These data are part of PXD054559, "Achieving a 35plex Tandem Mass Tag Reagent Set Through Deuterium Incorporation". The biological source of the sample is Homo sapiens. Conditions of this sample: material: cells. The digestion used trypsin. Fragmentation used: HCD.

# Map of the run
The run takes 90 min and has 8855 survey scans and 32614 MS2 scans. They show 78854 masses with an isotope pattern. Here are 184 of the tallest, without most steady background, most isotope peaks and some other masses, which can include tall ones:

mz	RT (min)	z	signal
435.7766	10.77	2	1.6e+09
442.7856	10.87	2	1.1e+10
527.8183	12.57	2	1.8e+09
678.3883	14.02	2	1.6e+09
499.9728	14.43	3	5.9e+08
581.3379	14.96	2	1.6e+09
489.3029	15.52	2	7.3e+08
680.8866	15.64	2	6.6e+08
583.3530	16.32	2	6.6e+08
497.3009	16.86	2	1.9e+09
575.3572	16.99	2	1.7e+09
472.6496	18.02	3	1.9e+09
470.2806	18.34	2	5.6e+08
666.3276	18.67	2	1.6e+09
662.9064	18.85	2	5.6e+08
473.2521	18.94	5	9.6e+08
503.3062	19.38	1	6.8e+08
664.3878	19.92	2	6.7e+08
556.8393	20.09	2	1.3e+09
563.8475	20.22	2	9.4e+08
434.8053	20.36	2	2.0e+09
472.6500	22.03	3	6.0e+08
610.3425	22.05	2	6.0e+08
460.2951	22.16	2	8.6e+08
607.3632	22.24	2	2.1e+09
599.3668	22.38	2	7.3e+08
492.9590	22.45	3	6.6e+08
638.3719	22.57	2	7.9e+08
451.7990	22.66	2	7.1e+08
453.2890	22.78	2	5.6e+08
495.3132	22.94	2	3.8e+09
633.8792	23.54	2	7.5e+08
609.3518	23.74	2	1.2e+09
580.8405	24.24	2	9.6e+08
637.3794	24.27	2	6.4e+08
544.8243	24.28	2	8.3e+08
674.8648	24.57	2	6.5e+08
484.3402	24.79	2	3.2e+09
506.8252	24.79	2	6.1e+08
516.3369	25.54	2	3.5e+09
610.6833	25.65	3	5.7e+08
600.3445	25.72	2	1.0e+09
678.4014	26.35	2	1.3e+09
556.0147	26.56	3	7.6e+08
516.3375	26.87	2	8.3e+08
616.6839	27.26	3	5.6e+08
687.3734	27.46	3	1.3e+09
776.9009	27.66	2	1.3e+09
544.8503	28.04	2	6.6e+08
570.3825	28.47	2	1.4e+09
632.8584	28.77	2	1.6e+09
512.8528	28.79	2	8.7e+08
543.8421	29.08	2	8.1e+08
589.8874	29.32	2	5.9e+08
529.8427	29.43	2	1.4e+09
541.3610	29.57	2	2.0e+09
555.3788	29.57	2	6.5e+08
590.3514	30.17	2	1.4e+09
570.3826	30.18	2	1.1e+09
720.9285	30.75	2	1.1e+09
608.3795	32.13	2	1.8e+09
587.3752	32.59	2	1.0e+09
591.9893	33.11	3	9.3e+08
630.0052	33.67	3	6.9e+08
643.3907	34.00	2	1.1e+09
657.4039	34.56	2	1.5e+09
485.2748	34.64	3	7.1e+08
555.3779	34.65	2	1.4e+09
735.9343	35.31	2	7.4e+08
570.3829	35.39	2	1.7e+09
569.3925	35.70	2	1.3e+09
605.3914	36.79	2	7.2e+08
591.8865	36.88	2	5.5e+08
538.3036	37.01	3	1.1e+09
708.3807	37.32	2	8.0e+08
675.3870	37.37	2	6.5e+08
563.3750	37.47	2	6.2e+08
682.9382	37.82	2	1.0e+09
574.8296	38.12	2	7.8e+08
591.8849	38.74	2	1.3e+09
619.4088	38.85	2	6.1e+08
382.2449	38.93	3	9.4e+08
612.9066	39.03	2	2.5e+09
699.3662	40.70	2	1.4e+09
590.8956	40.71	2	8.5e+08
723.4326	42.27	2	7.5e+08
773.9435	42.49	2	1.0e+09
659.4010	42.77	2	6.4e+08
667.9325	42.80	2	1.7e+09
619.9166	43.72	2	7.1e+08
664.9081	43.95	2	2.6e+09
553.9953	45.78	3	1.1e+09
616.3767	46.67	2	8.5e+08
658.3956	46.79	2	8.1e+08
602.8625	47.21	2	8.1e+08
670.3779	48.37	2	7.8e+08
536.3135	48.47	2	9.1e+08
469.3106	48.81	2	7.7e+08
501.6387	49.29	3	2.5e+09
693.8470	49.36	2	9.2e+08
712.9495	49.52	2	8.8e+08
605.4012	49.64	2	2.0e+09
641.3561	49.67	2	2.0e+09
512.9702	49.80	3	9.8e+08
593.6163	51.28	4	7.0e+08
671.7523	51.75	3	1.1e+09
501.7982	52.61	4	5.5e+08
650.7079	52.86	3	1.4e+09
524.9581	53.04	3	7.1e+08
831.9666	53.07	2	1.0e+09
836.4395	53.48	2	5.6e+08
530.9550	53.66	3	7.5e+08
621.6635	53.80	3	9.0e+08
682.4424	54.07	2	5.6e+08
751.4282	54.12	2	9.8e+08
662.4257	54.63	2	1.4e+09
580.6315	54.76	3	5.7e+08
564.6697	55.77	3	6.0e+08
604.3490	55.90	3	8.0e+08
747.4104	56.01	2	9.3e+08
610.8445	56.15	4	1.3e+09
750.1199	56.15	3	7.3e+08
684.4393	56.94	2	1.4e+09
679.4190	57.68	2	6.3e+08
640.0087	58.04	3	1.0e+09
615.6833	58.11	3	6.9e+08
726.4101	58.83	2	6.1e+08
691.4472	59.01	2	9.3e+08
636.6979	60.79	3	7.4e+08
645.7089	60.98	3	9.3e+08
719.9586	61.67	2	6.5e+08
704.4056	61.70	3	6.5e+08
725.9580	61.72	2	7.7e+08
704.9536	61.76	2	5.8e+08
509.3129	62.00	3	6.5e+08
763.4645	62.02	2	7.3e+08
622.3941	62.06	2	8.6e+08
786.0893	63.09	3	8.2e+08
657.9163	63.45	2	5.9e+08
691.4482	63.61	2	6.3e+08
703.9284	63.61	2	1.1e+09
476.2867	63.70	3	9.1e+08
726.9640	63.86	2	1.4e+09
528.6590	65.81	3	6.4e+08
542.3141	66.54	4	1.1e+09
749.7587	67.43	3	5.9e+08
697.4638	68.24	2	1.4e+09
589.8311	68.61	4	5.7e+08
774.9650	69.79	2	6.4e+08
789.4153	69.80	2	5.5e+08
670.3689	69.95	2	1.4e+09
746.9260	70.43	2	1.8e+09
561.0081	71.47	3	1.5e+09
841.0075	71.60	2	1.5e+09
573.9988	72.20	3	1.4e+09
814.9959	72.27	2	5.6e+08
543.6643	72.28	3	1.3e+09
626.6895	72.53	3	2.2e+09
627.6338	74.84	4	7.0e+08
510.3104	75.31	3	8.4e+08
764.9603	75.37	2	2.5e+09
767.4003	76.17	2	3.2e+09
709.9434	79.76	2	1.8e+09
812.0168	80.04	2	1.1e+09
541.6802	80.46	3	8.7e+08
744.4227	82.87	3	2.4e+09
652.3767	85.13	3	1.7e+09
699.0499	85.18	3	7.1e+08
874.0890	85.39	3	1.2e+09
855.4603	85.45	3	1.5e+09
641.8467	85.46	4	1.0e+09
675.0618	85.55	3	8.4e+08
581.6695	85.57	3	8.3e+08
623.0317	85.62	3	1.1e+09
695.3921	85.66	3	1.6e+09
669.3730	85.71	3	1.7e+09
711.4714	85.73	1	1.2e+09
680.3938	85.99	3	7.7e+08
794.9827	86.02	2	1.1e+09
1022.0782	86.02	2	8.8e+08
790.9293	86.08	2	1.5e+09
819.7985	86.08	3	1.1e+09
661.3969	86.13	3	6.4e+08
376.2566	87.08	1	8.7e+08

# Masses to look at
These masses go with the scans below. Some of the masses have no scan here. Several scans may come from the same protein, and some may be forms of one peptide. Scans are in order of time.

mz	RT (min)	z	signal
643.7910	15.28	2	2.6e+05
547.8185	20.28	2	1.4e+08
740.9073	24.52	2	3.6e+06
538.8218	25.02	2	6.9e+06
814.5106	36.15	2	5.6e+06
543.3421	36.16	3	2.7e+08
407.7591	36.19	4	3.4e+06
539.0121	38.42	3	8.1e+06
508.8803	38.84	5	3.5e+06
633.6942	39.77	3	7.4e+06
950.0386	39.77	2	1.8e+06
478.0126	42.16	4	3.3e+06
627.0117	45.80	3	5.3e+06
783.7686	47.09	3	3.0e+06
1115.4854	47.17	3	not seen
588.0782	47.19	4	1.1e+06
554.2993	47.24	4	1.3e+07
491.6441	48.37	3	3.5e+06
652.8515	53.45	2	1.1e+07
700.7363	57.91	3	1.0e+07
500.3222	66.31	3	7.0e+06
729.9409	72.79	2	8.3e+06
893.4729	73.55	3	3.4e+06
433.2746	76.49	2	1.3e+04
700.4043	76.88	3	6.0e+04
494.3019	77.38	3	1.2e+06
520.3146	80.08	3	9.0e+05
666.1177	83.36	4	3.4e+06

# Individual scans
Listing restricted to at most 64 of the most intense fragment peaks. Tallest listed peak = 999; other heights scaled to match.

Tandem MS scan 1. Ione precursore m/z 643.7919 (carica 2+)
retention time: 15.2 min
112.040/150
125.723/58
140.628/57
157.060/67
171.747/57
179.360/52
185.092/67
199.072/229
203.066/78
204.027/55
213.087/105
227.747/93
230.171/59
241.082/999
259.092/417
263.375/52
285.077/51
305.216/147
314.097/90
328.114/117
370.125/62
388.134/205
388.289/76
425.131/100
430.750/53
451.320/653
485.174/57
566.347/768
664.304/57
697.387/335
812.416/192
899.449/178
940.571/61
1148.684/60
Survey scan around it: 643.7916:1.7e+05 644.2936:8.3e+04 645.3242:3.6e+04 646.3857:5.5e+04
Proposed peptide: (ac)-SEESDMDK(tmtpro)
Assignment confidence: near certain
From: MAP kinase-activated protein kinase 5 (MAPKAPK5, Q8IW41)
Matched peaks:
- 451.32: y1
- 566.35: y2
- 697.39: y3
- 812.42: y4
- 899.45: y5
- 259.09: b2
- 388.13: b3
- 241.08: b2-H2O
- 370.13: b3-H2O
- 203.07: int. SD
- 305.22: intact tag

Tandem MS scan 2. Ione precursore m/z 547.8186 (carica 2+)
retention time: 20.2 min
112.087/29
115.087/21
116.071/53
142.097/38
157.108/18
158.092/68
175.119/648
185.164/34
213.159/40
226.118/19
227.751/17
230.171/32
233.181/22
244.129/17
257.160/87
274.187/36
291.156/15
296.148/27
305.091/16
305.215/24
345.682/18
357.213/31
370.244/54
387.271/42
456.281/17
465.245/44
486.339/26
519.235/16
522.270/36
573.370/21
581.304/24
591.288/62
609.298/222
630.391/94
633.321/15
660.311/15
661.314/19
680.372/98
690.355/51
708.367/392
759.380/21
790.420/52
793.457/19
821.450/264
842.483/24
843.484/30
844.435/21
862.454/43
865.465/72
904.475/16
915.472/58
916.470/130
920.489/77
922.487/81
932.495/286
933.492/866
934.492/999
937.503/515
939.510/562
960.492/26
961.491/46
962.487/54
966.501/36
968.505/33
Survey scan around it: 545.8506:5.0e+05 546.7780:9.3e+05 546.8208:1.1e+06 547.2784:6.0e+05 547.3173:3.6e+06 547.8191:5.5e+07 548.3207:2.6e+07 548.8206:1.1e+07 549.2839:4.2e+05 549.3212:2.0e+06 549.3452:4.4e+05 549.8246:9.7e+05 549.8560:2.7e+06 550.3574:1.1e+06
Proposed peptide: (tmtpro)-C(cam)GSVLVR
Assignment confidence: near certain
From: Small ribosomal subunit protein uS5 (RPS2, P15880)
Matched peaks:
- 175.12: y1
- 274.19: y2
- 387.27: y3
- 486.34: y4
- 573.37: y5
- 630.39: y6
- 465.25: b1
- 522.27: b2
- 609.30: b3
- 708.37: b4
- 821.45: b5
- 157.11: y1-H2O
- 158.09: y1-NH3
- 257.16: y2-NH3
- 370.24: y3-NH3
- 591.29: b3-H2O
- 690.36: b4-H2O
- 581.30: a3
- 680.37: a4
- 793.46: a5
- 226.12: int. GSV-H2O
- 244.13: int. GSV
- 357.21: int. GSVL
- 112.09: Imm-R-NH3
- 305.22: intact tag

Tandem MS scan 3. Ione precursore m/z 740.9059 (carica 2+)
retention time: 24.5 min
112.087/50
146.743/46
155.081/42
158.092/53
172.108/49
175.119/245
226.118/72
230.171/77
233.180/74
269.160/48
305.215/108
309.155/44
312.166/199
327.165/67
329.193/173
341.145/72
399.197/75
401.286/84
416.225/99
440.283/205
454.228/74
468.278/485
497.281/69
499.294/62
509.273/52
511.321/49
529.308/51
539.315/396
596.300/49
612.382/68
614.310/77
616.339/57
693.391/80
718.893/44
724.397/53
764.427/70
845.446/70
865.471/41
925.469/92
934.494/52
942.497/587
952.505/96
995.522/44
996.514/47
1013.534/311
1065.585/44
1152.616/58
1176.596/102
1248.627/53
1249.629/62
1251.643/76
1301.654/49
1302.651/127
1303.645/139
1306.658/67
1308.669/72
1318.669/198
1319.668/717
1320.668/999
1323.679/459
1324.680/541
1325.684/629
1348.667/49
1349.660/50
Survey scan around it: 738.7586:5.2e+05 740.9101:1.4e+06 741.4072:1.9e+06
Proposed peptide: (tmtpro)-YAPGATSISPGR
Assignment confidence: near certain
From: Sacsin (SACS, Q9NZJ4)
Matched peaks:
- 175.12: y1
- 329.19: y3
- 416.23: y4
- 529.31: y5
- 616.34: y6
- 845.45: y9
- 942.50: y10
- 1013.53: y11
- 468.28: b1
- 539.32: b2
- 693.39: b4
- 764.43: b5
- 865.47: b6
- 952.51: b7
- 1065.59: b8
- 1152.62: b9
- 158.09: y1-NH3
- 312.17: y3-NH3
- 399.20: y4-NH3
- 925.47: y10-NH3
- 995.52: y11-H2O
- 996.51: y11-NH3
- 934.49: b7-H2O
- 440.28: a1
- 511.32: a2
- 226.12: int. APG
- 327.17: int. PGAT
- 112.09: Imm-R-NH3
- 305.22: intact tag

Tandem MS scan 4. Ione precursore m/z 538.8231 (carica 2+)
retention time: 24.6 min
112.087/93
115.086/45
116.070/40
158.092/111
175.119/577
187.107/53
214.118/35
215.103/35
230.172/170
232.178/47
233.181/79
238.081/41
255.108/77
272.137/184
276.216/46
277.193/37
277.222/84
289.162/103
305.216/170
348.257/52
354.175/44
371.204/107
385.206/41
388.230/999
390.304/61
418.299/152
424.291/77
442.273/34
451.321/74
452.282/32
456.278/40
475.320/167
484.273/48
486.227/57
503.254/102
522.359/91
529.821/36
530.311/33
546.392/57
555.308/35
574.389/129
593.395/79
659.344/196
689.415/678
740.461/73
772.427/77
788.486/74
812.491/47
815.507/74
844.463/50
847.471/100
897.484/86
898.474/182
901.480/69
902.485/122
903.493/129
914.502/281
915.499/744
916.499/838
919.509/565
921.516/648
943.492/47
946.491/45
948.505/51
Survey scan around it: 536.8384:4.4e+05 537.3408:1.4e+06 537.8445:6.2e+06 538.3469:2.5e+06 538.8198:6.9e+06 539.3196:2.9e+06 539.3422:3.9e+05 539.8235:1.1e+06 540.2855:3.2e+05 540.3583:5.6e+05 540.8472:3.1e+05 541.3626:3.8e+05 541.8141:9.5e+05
Proposed peptide: (tmtpro)-LGVDVNR
Assignment confidence: near certain
From: Striatin-interacting protein 1 (STRIP1, Q5VSL9)
Matched peaks:
- 175.12: y1
- 289.16: y2
- 388.23: y3
- 503.25: y4
- 659.34: y6
- 418.30: b1
- 475.32: b2
- 574.39: b3
- 689.42: b4
- 788.49: b5
- 158.09: y1-NH3
- 272.14: y2-NH3
- 371.20: y3-NH3
- 486.23: y4-NH3
- 390.30: a1
- 546.39: a3
- 529.82: precursor-H2O++
- 530.31: precursor-NH3++
- 112.09: Imm-R-NH3
- 305.22: intact tag

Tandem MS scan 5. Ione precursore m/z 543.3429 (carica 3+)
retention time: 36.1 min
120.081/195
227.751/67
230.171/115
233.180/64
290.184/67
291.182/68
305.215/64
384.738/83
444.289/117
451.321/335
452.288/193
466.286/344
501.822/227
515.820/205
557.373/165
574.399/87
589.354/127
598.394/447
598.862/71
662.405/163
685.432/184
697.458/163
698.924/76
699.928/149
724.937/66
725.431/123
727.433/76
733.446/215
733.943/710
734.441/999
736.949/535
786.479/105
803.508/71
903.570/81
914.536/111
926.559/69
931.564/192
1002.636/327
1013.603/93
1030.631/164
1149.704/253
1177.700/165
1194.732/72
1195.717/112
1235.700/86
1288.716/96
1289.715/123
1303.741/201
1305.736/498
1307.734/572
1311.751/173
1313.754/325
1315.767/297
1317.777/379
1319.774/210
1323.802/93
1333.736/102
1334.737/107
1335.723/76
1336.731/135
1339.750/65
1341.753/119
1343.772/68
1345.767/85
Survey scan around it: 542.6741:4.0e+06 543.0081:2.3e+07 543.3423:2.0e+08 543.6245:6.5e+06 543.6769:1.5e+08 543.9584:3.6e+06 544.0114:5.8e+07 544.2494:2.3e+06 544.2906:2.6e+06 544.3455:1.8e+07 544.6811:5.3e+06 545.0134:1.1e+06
Proposed peptide: (tmtpro)-RLQTQVFK(tmtpro)
Assignment confidence: near certain
From: Small ribosomal subunit protein uS4 (RPS9, P46781)
Matched peaks:
- 451.32: y1
- 598.39: y2
- 697.46: y3
- 926.56: y5
- 574.40: b2
- 803.51: b4
- 931.56: b5
- 466.29: b5++
- 1030.63: b6
- 515.82: b6++
- 1177.70: b7
- 589.35: b7++
- 291.18: y2-NH3++
- 1149.70: y7-H2O
- 557.37: b2-NH3
- 685.43: b3-NH3
- 786.48: b4-NH3
- 914.54: b5-NH3
- 1013.60: b6-NH3
- 903.57: a5
- 1002.64: a6
- 120.08: Imm-F
- 305.22: intact tag

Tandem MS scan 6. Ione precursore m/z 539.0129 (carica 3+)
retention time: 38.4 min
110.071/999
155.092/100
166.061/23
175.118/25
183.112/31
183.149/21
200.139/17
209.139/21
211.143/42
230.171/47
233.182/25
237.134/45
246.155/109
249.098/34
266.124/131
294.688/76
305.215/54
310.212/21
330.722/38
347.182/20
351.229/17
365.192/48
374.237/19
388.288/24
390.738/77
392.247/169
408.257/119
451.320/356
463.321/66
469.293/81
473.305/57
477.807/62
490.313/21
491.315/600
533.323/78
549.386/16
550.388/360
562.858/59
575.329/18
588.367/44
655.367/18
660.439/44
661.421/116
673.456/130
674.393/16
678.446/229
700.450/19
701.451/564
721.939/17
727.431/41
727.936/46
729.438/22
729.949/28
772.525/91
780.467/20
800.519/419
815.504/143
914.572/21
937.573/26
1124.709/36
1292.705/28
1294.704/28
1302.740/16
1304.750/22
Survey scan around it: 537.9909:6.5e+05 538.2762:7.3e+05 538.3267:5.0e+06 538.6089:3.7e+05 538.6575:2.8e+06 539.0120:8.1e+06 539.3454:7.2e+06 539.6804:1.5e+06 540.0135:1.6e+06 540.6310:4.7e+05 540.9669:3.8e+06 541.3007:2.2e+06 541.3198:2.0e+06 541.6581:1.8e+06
Proposed peptide: (tmtpro)-SVPLVHQVK(tmtpro)
Assignment confidence: near certain
From: Zinc finger protein 592 (ZNF592, Q92610)
Matched peaks:
- 451.32: y1
- 550.39: y2
- 678.45: y3
- 815.50: y4
- 408.26: y4++
- 914.57: y5
- 1124.71: y7
- 562.86: y7++
- 392.25: b1
- 491.32: b2
- 588.37: b3
- 701.45: b4
- 800.52: b5
- 937.57: b6
- 469.29: b6++
- 533.32: b7++
- 660.44: y3-H2O
- 661.42: y3-NH3
- 473.31: b2-H2O
- 463.32: a2
- 673.46: a4
- 772.53: a5
- 183.15: int. PL-CO
- 209.14: int. VH-CO
- 211.14: int. PL
- 237.13: int. VH
- 266.12: int. HQ
- 310.21: int. VPL
- 365.19: int. VHQ
- 575.33: int. PLVHQ
- 674.39: int. PLVHQV
- 110.07: Imm-H
- 305.22: intact tag

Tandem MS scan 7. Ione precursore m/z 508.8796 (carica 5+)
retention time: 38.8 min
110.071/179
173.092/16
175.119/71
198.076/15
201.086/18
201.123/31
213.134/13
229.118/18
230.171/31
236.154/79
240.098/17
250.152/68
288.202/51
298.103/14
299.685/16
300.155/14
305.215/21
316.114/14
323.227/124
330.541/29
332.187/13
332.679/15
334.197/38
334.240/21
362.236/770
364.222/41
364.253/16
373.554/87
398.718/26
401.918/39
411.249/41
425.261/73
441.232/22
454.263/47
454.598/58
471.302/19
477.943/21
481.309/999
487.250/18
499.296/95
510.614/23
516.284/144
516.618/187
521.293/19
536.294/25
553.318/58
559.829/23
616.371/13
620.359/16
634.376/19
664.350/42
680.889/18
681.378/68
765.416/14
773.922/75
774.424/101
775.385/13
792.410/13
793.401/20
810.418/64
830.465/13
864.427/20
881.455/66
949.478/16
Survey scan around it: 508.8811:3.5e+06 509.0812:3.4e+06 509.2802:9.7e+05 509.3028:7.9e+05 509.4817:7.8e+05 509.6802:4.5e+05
Proposed peptide: no peptide assigned

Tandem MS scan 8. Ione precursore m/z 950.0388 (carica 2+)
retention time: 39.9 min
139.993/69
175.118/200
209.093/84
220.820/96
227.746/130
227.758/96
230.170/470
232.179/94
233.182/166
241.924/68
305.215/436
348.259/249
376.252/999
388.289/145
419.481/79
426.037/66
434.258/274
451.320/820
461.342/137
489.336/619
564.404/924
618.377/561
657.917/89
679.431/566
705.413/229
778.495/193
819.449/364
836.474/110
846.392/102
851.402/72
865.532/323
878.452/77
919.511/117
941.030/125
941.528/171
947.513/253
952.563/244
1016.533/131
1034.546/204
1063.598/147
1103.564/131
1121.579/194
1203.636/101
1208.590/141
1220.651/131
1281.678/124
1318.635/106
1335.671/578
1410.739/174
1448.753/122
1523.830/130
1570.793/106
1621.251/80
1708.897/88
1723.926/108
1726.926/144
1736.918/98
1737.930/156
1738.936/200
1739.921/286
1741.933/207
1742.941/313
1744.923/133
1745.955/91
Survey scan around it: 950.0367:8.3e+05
Proposed peptide: (tmtpro)-AIESNQSSVDLK(tmtpro)
Assignment confidence: near certain
From: Nuclear exosome regulator NRDE2 (NRDE2, Q9H7Z3)
Matched peaks:
- 451.32: y1
- 564.40: y2
- 679.43: y3
- 778.50: y4
- 865.53: y5
- 952.56: y6
- 1410.74: y10
- 1523.83: y11
- 376.25: b1
- 489.34: b2
- 618.38: b3
- 705.41: b4
- 819.45: b5
- 947.51: b6
- 1034.55: b7
- 1121.58: b8
- 1220.65: b9
- 1335.67: b10
- 1448.75: b11
- 1063.60: y7-NH3
- 1016.53: b7-H2O
- 1103.56: b8-H2O
- 1318.64: b10-NH3
- 348.26: a1
- 461.34: a2
- 919.51: a6
- 941.03: precursor-H2O++
- 941.53: precursor-NH3++
- 305.22: intact tag

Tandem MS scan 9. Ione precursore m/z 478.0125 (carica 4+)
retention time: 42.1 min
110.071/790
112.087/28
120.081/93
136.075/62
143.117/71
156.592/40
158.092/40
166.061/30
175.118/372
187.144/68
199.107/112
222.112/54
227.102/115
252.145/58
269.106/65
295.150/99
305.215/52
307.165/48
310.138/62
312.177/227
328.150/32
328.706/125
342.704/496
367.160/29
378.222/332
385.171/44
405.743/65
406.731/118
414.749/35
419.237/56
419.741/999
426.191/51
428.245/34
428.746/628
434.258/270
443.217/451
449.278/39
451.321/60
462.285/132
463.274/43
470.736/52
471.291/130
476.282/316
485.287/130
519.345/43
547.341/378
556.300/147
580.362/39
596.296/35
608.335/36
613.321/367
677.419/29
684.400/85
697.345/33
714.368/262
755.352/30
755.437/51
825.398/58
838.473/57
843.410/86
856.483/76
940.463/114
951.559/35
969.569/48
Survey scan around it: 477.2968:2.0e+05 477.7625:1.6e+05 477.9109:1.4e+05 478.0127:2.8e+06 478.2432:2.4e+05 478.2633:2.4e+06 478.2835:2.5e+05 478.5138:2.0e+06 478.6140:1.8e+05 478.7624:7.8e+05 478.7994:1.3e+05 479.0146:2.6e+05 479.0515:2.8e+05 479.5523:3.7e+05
Proposed peptide: (tmtpro)-EIHATIPETGLMHR
Assignment confidence: near certain
From: Nuclear exosome regulator NRDE2 (NRDE2, Q9H7Z3)
Matched peaks:
- 175.12: y1
- 312.18: y2
- 156.59: y2++
- 443.22: y3
- 222.11: y3++
- 556.30: y4
- 613.32: y5
- 307.17: y5++
- 714.37: y6
- 843.41: y7
- 940.46: y8
- 470.74: y8++
- 434.26: b1
- 547.34: b2
- 684.40: b3
- 342.70: b3++
- 755.44: b4
- 378.22: b4++
- 856.48: b5
- 428.75: b5++
- 969.57: b6
- 485.29: b6++
- 158.09: y1-NH3
- 295.15: y2-NH3
- 426.19: y3-NH3
- 596.30: y5-NH3
- 697.35: y6-NH3
- 825.40: y7-H2O
- 838.47: b5-H2O
- 419.74: b5-H2O++
- 951.56: b6-H2O
- 476.28: b6-H2O++
- 519.35: a2
- 199.11: int. PE-CO
- 227.10: int. PE
- 269.11: int. MH
- 310.14: int. PET-H2O
- 328.15: int. PET
- 385.17: int. PETG
- 110.07: Imm-H
- 112.09: Imm-R-NH3
- 305.22: intact tag

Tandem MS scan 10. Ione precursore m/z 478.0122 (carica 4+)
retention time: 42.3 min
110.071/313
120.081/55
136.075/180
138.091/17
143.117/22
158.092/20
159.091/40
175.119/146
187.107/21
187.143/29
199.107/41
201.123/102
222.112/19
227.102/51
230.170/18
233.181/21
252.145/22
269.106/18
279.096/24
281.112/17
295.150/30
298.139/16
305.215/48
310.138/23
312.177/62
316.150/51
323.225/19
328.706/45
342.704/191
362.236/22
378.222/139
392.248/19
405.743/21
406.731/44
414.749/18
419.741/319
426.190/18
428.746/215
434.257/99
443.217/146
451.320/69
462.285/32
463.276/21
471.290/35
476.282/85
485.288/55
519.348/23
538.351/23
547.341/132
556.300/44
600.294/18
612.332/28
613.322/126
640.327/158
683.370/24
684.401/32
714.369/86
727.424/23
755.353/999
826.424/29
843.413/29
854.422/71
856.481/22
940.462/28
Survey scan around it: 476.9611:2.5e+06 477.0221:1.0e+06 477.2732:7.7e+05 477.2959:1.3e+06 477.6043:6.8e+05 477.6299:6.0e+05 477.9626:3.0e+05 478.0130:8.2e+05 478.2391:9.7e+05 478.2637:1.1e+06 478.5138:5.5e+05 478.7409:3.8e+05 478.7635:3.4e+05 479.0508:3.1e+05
The same precursor as scan 9 and at about the same time. Recurring here: scan 9's y2, y3, y3++, y4, y5, y6, y7 and y8.
Proposed peptide: (tmtpro)-EIHATIPETGLMHR
Assignment confidence: near certain
From: Nuclear exosome regulator NRDE2 (NRDE2, Q9H7Z3)
Matched peaks:
- 175.12: y1
- 312.18: y2
- 443.22: y3
- 222.11: y3++
- 556.30: y4
- 613.32: y5
- 714.37: y6
- 843.41: y7
- 940.46: y8
- 434.26: b1
- 547.34: b2
- 684.40: b3
- 342.70: b3++
- 378.22: b4++
- 856.48: b5
- 428.75: b5++
- 485.29: b6++
- 158.09: y1-NH3
- 295.15: y2-NH3
- 426.19: y3-NH3
- 419.74: b5-H2O++
- 476.28: b6-H2O++
- 519.35: a2
- 199.11: int. PE-CO
- 227.10: int. PE
- 269.11: int. MH
- 110.07: Imm-H
- 305.22: intact tag

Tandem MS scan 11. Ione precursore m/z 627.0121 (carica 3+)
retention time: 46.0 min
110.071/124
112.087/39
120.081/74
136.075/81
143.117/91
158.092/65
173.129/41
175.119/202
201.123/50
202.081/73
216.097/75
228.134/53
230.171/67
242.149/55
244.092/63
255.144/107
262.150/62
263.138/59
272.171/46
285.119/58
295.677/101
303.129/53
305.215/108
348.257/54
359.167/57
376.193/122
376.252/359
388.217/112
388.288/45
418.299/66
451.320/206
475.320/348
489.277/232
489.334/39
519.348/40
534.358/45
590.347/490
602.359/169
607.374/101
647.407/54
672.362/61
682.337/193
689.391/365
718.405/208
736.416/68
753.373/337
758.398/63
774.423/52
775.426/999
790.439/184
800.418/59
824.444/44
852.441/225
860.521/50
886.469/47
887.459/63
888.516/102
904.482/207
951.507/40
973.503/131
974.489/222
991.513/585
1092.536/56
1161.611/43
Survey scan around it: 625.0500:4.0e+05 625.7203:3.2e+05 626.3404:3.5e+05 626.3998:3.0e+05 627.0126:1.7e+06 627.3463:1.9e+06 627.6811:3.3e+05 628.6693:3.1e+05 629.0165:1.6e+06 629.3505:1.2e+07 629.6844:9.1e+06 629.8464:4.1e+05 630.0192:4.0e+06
Proposed peptide: (tmtpro)-AVDQGISNTSLLNSR
Assignment confidence: near certain
From: Mitochondrial fission regulator 2 (MTFR2, Q6P444)
Matched peaks:
- 175.12: y1
- 262.15: y2
- 376.19: y3
- 489.28: y4
- 602.36: y5
- 689.39: y6
- 790.44: y7
- 904.48: y8
- 991.51: y9
- 1161.61: y11
- 376.25: b1
- 475.32: b2
- 590.35: b3
- 718.41: b4
- 775.43: b5
- 888.52: b6
- 158.09: y1-NH3
- 359.17: y3-NH3
- 672.36: y6-NH3
- 886.47: y8-H2O
- 887.46: y8-NH3
- 973.50: y9-H2O
- 974.49: y9-NH3
- 758.40: b5-NH3
- 348.26: a1
- 173.13: int. IS-CO
- 201.12: int. IS
- 202.08: int. SN
- 216.10: int. NT
- 228.13: int. LN
- 244.09: int. DQ
- 285.12: int. SNT-H2O
- 303.13: int. SNT
- 112.09: Imm-R-NH3
- 305.22: intact tag
Likely also present: (tmtpro)-FDDAVVQSDM(ox)K(tmtpro) (3+, m/z 627.00): y1 451.32, b3 682.34, b4 753.37, y4 800.42, b5 852.44, b6 951.51

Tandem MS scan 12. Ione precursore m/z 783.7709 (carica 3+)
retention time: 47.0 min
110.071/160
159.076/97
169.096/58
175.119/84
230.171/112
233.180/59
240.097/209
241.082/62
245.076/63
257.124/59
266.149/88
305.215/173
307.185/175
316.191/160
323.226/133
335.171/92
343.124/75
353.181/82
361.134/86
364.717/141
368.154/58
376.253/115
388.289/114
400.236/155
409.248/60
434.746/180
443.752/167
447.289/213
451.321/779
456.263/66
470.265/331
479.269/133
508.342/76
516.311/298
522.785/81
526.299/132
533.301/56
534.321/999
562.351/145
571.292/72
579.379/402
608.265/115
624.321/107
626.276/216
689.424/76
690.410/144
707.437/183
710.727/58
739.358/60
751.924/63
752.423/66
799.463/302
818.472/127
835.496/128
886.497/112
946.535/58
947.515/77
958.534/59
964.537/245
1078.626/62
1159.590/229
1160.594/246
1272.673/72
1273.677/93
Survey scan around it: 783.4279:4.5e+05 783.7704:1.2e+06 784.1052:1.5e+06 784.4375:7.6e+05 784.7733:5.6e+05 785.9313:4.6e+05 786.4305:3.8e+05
Proposed peptide: (tmtpro)-AASPPASASDLIEQQQK(tmtpro)
Assignment confidence: near certain
From: Striatin-interacting protein 1 (STRIP1, Q5VSL9)
Matched peaks:
- 451.32: y1
- 579.38: y2
- 707.44: y3
- 835.50: y4
- 964.54: y5
- 376.25: b1
- 447.29: b2
- 534.32: b3
- 799.46: b6
- 886.50: b7
- 1159.59: b10
- 1272.67: b11
- 562.35: y2-NH3
- 689.42: y3-H2O
- 690.41: y3-NH3
- 818.47: y4-NH3
- 946.54: y5-H2O
- 947.52: y5-NH3
- 516.31: b3-H2O
- 159.08: int. AS
- 169.10: int. PA
- 257.12: int. QQ
- 266.15: int. PPA
- 353.18: int. ASPP
- 361.13: int. SASD
- 305.22: intact tag
- 1160.59: b10 iso1
- 1273.68: b11 iso1

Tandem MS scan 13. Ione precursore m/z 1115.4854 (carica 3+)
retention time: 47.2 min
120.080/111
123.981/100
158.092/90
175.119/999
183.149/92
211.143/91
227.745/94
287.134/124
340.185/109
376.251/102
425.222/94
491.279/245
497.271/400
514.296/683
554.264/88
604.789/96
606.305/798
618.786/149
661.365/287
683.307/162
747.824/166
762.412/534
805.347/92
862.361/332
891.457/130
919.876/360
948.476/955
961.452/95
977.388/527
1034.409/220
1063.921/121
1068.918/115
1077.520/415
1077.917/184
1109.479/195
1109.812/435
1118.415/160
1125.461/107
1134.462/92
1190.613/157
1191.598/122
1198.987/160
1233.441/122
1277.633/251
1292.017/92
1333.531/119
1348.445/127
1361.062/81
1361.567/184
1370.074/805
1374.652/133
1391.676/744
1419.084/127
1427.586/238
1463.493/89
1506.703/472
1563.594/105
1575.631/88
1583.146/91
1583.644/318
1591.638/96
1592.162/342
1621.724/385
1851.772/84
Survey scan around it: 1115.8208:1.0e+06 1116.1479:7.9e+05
Proposed peptide: (tmtpro)-ADDSREEEEENDDDNSLEGETFPLER
Assignment confidence: near certain
From: Striatin-interacting protein 1 (STRIP1, Q5VSL9)
Matched peaks:
- 175.12: y1
- 514.30: y4
- 661.37: y5
- 762.41: y6
- 891.46: y7
- 948.48: y8
- 1077.52: y9
- 1277.63: y11
- 1391.68: y12
- 1506.70: y13
- 1621.72: y14
- 1370.07: y23++
- 1427.59: y24++
- 376.25: b1
- 491.28: b2
- 606.31: b3
- 425.22: b5++
- 554.26: b7++
- 618.79: b8++
- 683.31: b9++
- 747.82: b10++
- 862.36: b12++
- 919.88: b13++
- 977.39: b14++
- 1034.41: b15++
- 1077.92: b16++
- 1134.46: b17++
- 1198.99: b18++
- 1292.02: b20++
- 158.09: y1-NH3
- 287.13: y2-NH3
- 497.27: y4-NH3
- 1374.65: y12-NH3
- 1361.06: y23-H2O++
- 1361.57: y23-NH3++
- 1419.08: y24-NH3++
- 961.45: b6-NH3
- 1068.92: b16-H2O++
- 1125.46: b17-H2O++
- 1333.53: b21-H2O++
- 1109.48: precursor-H2O+++
- 1109.81: precursor-NH3+++
- 183.15: int. PL-CO
- 211.14: int. PL
- 340.19: int. PLE
- 120.08: Imm-F

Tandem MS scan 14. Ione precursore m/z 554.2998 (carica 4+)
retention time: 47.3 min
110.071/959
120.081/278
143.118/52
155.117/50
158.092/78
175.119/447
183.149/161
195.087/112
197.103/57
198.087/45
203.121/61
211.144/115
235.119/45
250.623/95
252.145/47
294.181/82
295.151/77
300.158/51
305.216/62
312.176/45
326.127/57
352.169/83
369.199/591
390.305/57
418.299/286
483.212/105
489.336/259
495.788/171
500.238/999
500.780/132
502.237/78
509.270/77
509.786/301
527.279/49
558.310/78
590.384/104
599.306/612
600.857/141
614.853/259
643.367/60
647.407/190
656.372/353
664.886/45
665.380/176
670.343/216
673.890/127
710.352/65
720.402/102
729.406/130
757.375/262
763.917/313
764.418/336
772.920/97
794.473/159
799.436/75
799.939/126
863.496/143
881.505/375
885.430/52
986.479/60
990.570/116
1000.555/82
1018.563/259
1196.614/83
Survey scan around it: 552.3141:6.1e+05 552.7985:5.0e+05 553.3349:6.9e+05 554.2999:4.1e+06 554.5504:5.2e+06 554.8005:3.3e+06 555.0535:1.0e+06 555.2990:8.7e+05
Proposed peptide: (tmtpro)-LATGFSHPLTQSAVMGHR
Assignment confidence: near certain
From: Cytochrome b-245 chaperone 1 (CYBC1, Q9BQA9)
Matched peaks:
- 175.12: y1
- 312.18: y2
- 369.20: y3
- 500.24: y4
- 250.62: y4++
- 599.31: y5
- 300.16: y5++
- 670.34: y6
- 757.38: y7
- 885.43: y8
- 986.48: y9
- 1196.61: y11
- 418.30: b1
- 489.34: b2
- 590.38: b3
- 647.41: b4
- 794.47: b5
- 881.51: b6
- 1018.56: b7
- 509.79: b7++
- 558.31: b8++
- 614.85: b9++
- 665.38: b10++
- 729.41: b11++
- 772.92: b12++
- 158.09: y1-NH3
- 295.15: y2-NH3
- 352.17: y3-NH3
- 483.21: y4-NH3
- 863.50: b6-H2O
- 1000.56: b7-H2O
- 500.78: b7-H2O++
- 656.37: b10-H2O++
- 720.40: b11-H2O++
- 763.92: b12-H2O++
- 764.42: b12-NH3++
- 799.44: b13-H2O++
- 390.31: a1
- 990.57: a7
- 183.15: int. PL-CO
- 195.09: int. GH
- 211.14: int. PL
- 235.12: int. HP
- 326.13: int. MGH
- 527.28: int. PLTQS
- 110.07: Imm-H
- 120.08: Imm-F
- 305.22: intact tag
- 799.94: b13-H2O++ iso1

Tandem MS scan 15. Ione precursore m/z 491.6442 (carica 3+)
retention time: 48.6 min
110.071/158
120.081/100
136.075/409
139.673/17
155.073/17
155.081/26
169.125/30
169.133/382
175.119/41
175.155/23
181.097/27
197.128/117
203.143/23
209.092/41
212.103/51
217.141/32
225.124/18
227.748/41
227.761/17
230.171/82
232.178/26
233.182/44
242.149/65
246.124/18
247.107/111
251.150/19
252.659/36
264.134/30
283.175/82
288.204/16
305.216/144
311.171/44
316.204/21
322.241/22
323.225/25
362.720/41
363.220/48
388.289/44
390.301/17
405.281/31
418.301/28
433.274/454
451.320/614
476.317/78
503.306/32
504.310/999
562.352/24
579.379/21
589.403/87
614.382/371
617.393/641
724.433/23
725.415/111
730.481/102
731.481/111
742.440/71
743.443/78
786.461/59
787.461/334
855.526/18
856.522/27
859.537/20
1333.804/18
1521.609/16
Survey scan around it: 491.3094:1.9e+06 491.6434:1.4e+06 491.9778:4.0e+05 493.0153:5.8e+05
Proposed peptide: none found

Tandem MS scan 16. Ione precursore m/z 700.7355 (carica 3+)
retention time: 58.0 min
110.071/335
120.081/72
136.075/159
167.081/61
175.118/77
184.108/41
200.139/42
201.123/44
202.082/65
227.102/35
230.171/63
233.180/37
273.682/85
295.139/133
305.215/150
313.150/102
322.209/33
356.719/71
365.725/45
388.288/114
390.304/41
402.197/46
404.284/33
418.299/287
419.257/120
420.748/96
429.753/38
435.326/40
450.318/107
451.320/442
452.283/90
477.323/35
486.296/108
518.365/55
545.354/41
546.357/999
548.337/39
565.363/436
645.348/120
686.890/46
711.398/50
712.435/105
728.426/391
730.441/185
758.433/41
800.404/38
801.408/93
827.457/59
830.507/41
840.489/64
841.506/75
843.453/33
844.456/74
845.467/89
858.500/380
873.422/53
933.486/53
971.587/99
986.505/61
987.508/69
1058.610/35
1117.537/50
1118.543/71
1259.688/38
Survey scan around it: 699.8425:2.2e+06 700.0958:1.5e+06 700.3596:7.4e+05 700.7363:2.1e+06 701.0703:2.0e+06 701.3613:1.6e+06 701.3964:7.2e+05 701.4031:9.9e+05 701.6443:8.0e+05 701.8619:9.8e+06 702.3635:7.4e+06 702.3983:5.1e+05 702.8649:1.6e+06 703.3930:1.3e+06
Proposed peptide: (tmtpro)-LQPSQLSSNLYNK(tmtpro)
Assignment confidence: near certain
From: Sacsin (SACS, Q9NZJ4)
Matched peaks:
- 451.32: y1
- 565.36: y2
- 728.43: y3
- 841.51: y4
- 418.30: b1
- 546.36: b2
- 730.44: b4
- 858.50: b5
- 971.59: b6
- 1058.61: b7
- 1259.69: b9
- 548.34: y2-NH3
- 711.40: y3-NH3
- 712.44: b4-H2O
- 840.49: b5-H2O
- 390.30: a1
- 518.37: a2
- 830.51: a5
- 201.12: int. LS
- 202.08: int. SN
- 295.14: int. QPS-H2O
- 313.15: int. QPS
- 402.20: int. LSSN
- 136.08: Imm-Y
- 305.22: intact tag

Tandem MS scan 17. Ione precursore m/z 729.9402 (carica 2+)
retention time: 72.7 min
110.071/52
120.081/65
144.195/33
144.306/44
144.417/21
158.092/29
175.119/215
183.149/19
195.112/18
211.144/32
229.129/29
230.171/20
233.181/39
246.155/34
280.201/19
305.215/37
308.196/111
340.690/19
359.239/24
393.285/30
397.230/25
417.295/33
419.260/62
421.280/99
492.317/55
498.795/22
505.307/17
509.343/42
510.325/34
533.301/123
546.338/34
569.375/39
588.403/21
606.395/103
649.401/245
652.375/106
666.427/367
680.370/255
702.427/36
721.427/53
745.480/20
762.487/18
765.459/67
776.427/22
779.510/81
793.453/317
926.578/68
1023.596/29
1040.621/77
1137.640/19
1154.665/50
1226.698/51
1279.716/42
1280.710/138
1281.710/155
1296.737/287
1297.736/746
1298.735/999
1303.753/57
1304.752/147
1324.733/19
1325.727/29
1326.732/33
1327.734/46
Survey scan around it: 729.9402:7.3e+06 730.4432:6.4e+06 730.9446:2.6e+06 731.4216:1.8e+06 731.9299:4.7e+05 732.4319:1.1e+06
Proposed peptide: (tmtpro)-NNFLPPIIAR
Assignment confidence: near certain
From: Discoidin, CUB and LCCL domain-containing protein 2 (DCBLD2, Q96PD2)
Matched peaks:
- 175.12: y1
- 246.16: y2
- 359.24: y3
- 569.38: y5
- 666.43: y6
- 779.51: y7
- 926.58: y8
- 1040.62: y9
- 419.26: b1
- 533.30: b2
- 680.37: b3
- 793.45: b4
- 158.09: y1-NH3
- 229.13: y2-NH3
- 649.40: y6-NH3
- 762.49: y7-NH3
- 1023.60: y9-NH3
- 776.43: b4-NH3
- 505.31: a2
- 652.38: a3
- 765.46: a4
- 721.43: precursor-NH3++
- 308.20: int. LPP
- 421.28: int. LPPI
- 492.32: int. PPIIA
- 120.08: Imm-F
- 305.22: intact tag

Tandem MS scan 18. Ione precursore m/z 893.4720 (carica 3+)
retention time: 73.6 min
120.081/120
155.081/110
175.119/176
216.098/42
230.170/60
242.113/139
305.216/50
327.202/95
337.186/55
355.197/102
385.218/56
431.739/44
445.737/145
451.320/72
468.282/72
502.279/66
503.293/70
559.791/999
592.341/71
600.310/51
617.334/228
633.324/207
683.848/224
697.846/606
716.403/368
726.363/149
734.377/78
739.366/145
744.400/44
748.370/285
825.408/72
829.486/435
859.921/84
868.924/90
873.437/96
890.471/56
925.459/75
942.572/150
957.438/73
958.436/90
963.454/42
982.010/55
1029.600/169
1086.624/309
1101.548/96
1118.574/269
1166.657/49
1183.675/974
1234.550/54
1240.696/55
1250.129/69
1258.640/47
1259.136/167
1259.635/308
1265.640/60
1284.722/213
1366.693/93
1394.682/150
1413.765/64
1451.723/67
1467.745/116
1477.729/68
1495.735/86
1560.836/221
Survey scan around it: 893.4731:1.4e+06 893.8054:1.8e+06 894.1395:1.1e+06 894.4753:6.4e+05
Proposed peptide: (tmtpro)-NRGEEIDFETPGSILVNTNLR
Assignment confidence: near certain
From: Polycomb group protein ASXL1 (ASXL1, Q8IXJ9)
Matched peaks:
- 175.12: y1
- 503.29: y4
- 617.33: y5
- 716.40: y6
- 829.49: y7
- 942.57: y8
- 1029.60: y9
- 1086.62: y10
- 1183.68: y11
- 592.34: y11++
- 1284.72: y12
- 1413.77: y13
- 1560.84: y14
- 890.47: b5
- 445.74: b5++
- 502.28: b6++
- 1118.57: b7
- 559.79: b7++
- 1265.64: b8
- 633.32: b8++
- 1394.68: b9
- 697.85: b9++
- 1495.74: b10
- 748.37: b10++
- 825.41: b12++
- 868.92: b13++
- 925.46: b14++
- 982.01: b15++
- 385.22: y3-NH3
- 600.31: y5-NH3
- 1166.66: y11-NH3
- 744.40: b4-NH3
- 873.44: b5-NH3
- 1101.55: b7-NH3
- 1477.73: b10-H2O
- 739.37: b10-H2O++
- 859.92: b13-H2O++
- 1366.69: a9
- 1467.75: a10
- 155.08: int. PG
- 216.10: int. NT
- 242.11: int. PGS
- 327.20: int. LVN
- 355.20: int. PGSI
- 468.28: int. PGSIL
- 120.08: Imm-F
- 305.22: intact tag

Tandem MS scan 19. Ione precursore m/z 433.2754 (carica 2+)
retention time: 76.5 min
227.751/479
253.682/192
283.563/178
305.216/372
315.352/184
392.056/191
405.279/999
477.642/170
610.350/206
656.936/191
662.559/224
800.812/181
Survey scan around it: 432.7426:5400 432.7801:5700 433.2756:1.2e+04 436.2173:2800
Proposed peptide: unknown

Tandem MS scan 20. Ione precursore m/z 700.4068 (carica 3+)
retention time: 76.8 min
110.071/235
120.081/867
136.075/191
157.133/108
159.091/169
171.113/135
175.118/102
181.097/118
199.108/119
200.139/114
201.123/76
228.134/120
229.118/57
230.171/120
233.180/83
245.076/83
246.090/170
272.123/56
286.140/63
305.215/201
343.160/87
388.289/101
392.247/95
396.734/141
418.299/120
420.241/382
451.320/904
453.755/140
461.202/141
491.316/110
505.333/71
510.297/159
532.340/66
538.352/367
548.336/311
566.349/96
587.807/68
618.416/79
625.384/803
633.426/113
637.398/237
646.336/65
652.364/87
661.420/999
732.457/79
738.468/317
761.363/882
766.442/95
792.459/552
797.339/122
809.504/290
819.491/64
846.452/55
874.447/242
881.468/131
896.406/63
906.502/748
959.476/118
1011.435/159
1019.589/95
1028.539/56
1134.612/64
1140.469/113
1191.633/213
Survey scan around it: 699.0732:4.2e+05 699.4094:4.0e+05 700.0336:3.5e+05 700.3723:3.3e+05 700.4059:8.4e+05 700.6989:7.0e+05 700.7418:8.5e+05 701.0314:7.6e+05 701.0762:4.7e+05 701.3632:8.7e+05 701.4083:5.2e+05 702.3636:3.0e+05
Proposed peptide: (tmtpro)-SVGLMNIDGVAISSK(tmtpro)
Assignment confidence: near certain
From: Nuclear exosome regulator NRDE2 (NRDE2, Q9H7Z3)
Matched peaks:
- 451.32: y1
- 538.35: y2
- 625.38: y3
- 738.47: y4
- 809.50: y5
- 392.25: b1
- 491.32: b2
- 548.34: b3
- 661.42: b4
- 792.46: b5
- 906.50: b6
- 1019.59: b7
- 1134.61: b8
- 1191.63: b9
- 633.43: a4
- 171.11: int. GL
- 200.14: int. NI-CO
- 201.12: int. IS
- 228.13: int. NI
- 229.12: int. ID
- 246.09: int. MN
- 272.12: int. DGV
- 286.14: int. IDG
- 343.16: int. NID
- 305.22: intact tag

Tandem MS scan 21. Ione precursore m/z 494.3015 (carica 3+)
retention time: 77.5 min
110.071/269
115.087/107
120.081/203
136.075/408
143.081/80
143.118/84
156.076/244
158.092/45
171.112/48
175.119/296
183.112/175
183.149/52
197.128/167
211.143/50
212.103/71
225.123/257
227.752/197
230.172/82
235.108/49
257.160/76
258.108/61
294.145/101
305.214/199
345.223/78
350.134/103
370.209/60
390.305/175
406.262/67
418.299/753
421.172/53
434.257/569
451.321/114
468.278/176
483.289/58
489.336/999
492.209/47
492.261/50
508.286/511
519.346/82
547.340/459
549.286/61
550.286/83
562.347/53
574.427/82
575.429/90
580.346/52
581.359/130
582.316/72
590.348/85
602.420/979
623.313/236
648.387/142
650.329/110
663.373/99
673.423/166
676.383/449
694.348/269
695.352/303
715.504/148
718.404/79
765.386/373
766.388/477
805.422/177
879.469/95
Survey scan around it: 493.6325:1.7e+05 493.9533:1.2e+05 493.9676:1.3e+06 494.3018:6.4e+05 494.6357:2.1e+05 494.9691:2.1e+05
Proposed peptide: (tmtpro)-LALIAADYAVR at M+1
Assignment confidence: near certain
From: Sacsin (SACS, Q9NZJ4)
Matched peaks:
- 175.12: y1
- 345.22: y3
- 508.29: y4
- 623.31: y5
- 694.35: y6
- 765.39: y7
- 418.30: b1
- 489.34: b2
- 602.42: b3
- 715.50: b4
- 158.09: y1-NH3
- 257.16: y2-NH3
- 390.31: a1
- 574.43: a3
- 115.09: int. AA-CO
- 143.08: int. AA
- 143.12: int. AV-CO
- 171.11: int. AV
- 235.11: int. YA
- 258.11: int. AAD
- 350.13: int. ADY
- 421.17: int. AADY
- 136.08: Imm-Y
- 305.21: intact tag
- 575.43: a3 iso1
- 695.35: y6 iso1
- 766.39: y7 iso1

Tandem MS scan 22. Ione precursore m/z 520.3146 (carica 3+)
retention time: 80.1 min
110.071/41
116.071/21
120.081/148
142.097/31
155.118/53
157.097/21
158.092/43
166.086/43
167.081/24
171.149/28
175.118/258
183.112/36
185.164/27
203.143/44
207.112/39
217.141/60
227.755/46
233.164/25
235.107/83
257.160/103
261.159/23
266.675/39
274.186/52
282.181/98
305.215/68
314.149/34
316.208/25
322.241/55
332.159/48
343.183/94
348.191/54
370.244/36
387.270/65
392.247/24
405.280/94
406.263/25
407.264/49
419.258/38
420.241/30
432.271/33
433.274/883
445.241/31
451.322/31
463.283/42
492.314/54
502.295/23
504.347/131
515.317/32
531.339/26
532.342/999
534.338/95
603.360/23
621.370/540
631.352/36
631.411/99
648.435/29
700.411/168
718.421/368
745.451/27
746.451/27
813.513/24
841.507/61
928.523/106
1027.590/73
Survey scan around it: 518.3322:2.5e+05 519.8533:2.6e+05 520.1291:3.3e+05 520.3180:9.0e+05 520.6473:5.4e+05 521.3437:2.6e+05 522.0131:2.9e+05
Proposed peptide: (tmtpro)-QVVN(-nh3)IPSFIVR
Assignment confidence: toss-up
From: Small ribosomal subunit protein uS4 (RPS9, P46781), if the peptide is right
Matched peaks:
- 175.12: y1
- 274.19: y2
- 387.27: y3
- 534.34: y4
- 621.37: y5
- 718.42: y6
- 928.52: y8
- 1027.59: y9
- 433.27: b1
- 532.34: b2
- 631.41: b3
- 841.51: b5
- 158.09: y1-NH3
- 257.16: y2-NH3
- 370.24: y3-NH3
- 603.36: y5-H2O
- 700.41: y6-H2O
- 515.32: b2-NH3
- 405.28: a1
- 504.35: a2
- 813.51: a5
- 207.11: int. SF-CO
- 233.16: int. FI-CO
- 235.11: int. SF
- 261.16: int. FI
- 314.15: int. PSF-H2O
- 332.16: int. PSF
- 348.19: int. SFI
- 445.24: int. IPSF
- 120.08: Imm-F
- 305.22: intact tag

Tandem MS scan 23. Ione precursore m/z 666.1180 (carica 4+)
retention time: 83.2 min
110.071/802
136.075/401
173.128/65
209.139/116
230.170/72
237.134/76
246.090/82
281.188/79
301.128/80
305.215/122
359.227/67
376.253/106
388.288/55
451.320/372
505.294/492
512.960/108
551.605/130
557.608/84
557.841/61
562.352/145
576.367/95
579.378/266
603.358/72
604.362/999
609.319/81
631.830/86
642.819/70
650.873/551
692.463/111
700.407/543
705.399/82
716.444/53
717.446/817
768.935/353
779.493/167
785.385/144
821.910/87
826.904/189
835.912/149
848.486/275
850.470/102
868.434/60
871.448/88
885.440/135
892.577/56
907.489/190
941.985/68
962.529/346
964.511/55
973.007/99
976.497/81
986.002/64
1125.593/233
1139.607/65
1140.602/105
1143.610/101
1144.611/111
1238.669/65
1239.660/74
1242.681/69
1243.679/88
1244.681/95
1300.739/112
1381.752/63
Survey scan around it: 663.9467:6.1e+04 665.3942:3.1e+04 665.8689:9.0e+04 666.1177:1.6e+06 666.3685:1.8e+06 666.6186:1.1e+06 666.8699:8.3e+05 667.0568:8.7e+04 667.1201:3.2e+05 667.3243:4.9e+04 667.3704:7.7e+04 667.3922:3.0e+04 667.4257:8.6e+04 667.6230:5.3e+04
Proposed peptide: no peptide assigned

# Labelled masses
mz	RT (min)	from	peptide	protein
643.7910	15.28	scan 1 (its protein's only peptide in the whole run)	(ac)-SEESDMDK(tmtpro)	MAPKAPK5 (rests on one peptide)
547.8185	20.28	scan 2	(tmtpro)-C(cam)GSVLVR	RPS2
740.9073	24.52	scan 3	(tmtpro)-YAPGATSISPGR	SACS
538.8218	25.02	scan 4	(tmtpro)-LGVDVNR	STRIP1
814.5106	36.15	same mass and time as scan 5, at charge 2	(tmtpro)-RLQTQVFK(tmtpro)	RPS9
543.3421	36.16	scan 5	(tmtpro)-RLQTQVFK(tmtpro)	RPS9
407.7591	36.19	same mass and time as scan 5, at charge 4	(tmtpro)-RLQTQVFK(tmtpro)	RPS9
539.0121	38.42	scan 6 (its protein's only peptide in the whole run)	(tmtpro)-SVPLVHQVK(tmtpro)	ZNF592 (rests on one peptide)
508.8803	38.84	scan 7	not assigned	-
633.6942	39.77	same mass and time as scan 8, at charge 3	(tmtpro)-AIESNQSSVDLK(tmtpro)	NRDE2
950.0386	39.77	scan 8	(tmtpro)-AIESNQSSVDLK(tmtpro)	NRDE2
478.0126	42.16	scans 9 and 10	(tmtpro)-EIHATIPETGLMHR	NRDE2
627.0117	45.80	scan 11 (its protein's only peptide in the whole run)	(tmtpro)-AVDQGISNTSLLNSR	MTFR2 (rests on one peptide)
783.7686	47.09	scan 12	(tmtpro)-AASPPASASDLIEQQQK(tmtpro)	STRIP1
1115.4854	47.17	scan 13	(tmtpro)-ADDSREEEEENDDDNSLEGETFPLER	STRIP1
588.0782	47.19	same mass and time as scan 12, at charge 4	(tmtpro)-AASPPASASDLIEQQQK(tmtpro)	STRIP1
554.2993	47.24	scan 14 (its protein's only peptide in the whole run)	(tmtpro)-LATGFSHPLTQSAVMGHR	CYBC1 (rests on one peptide)
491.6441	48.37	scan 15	not assigned	-
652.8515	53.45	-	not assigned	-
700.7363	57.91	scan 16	(tmtpro)-LQPSQLSSNLYNK(tmtpro)	SACS
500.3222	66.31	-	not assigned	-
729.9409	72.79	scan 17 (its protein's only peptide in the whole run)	(tmtpro)-NNFLPPIIAR	DCBLD2 (rests on one peptide)
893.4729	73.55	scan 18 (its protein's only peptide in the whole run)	(tmtpro)-NRGEEIDFETPGSILVNTNLR	ASXL1 (rests on one peptide)
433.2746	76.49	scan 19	not assigned	-
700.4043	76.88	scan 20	(tmtpro)-SVGLMNIDGVAISSK(tmtpro)	NRDE2
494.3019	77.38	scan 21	(tmtpro)-LALIAADYAVR at M+1	SACS
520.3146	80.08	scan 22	(tmtpro)-QVVN(-nh3)IPSFIVR (uncertain)	RPS9, if the peptide is right
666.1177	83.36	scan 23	not assigned	-

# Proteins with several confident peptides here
- Scans 3, 16 and 21: 3 peptides of Sacsin (SACS, Q9NZJ4). These scans cover residues 277-289, 2654-2665 and 4483-4493 of its 4579 residues.
- Scans 4, 12 and 13: 3 peptides of Striatin-interacting protein 1 (STRIP1, Q5VSL9). These scans cover residues 333-349, 375-400 and 563-569 of its 837 residues.
- Scans 8, 9, 10 and 20: 3 peptides of Nuclear exosome regulator NRDE2 (NRDE2, Q9H7Z3). These scans cover residues 228-242, 373-384 and 1058-1071 of its 1164 residues.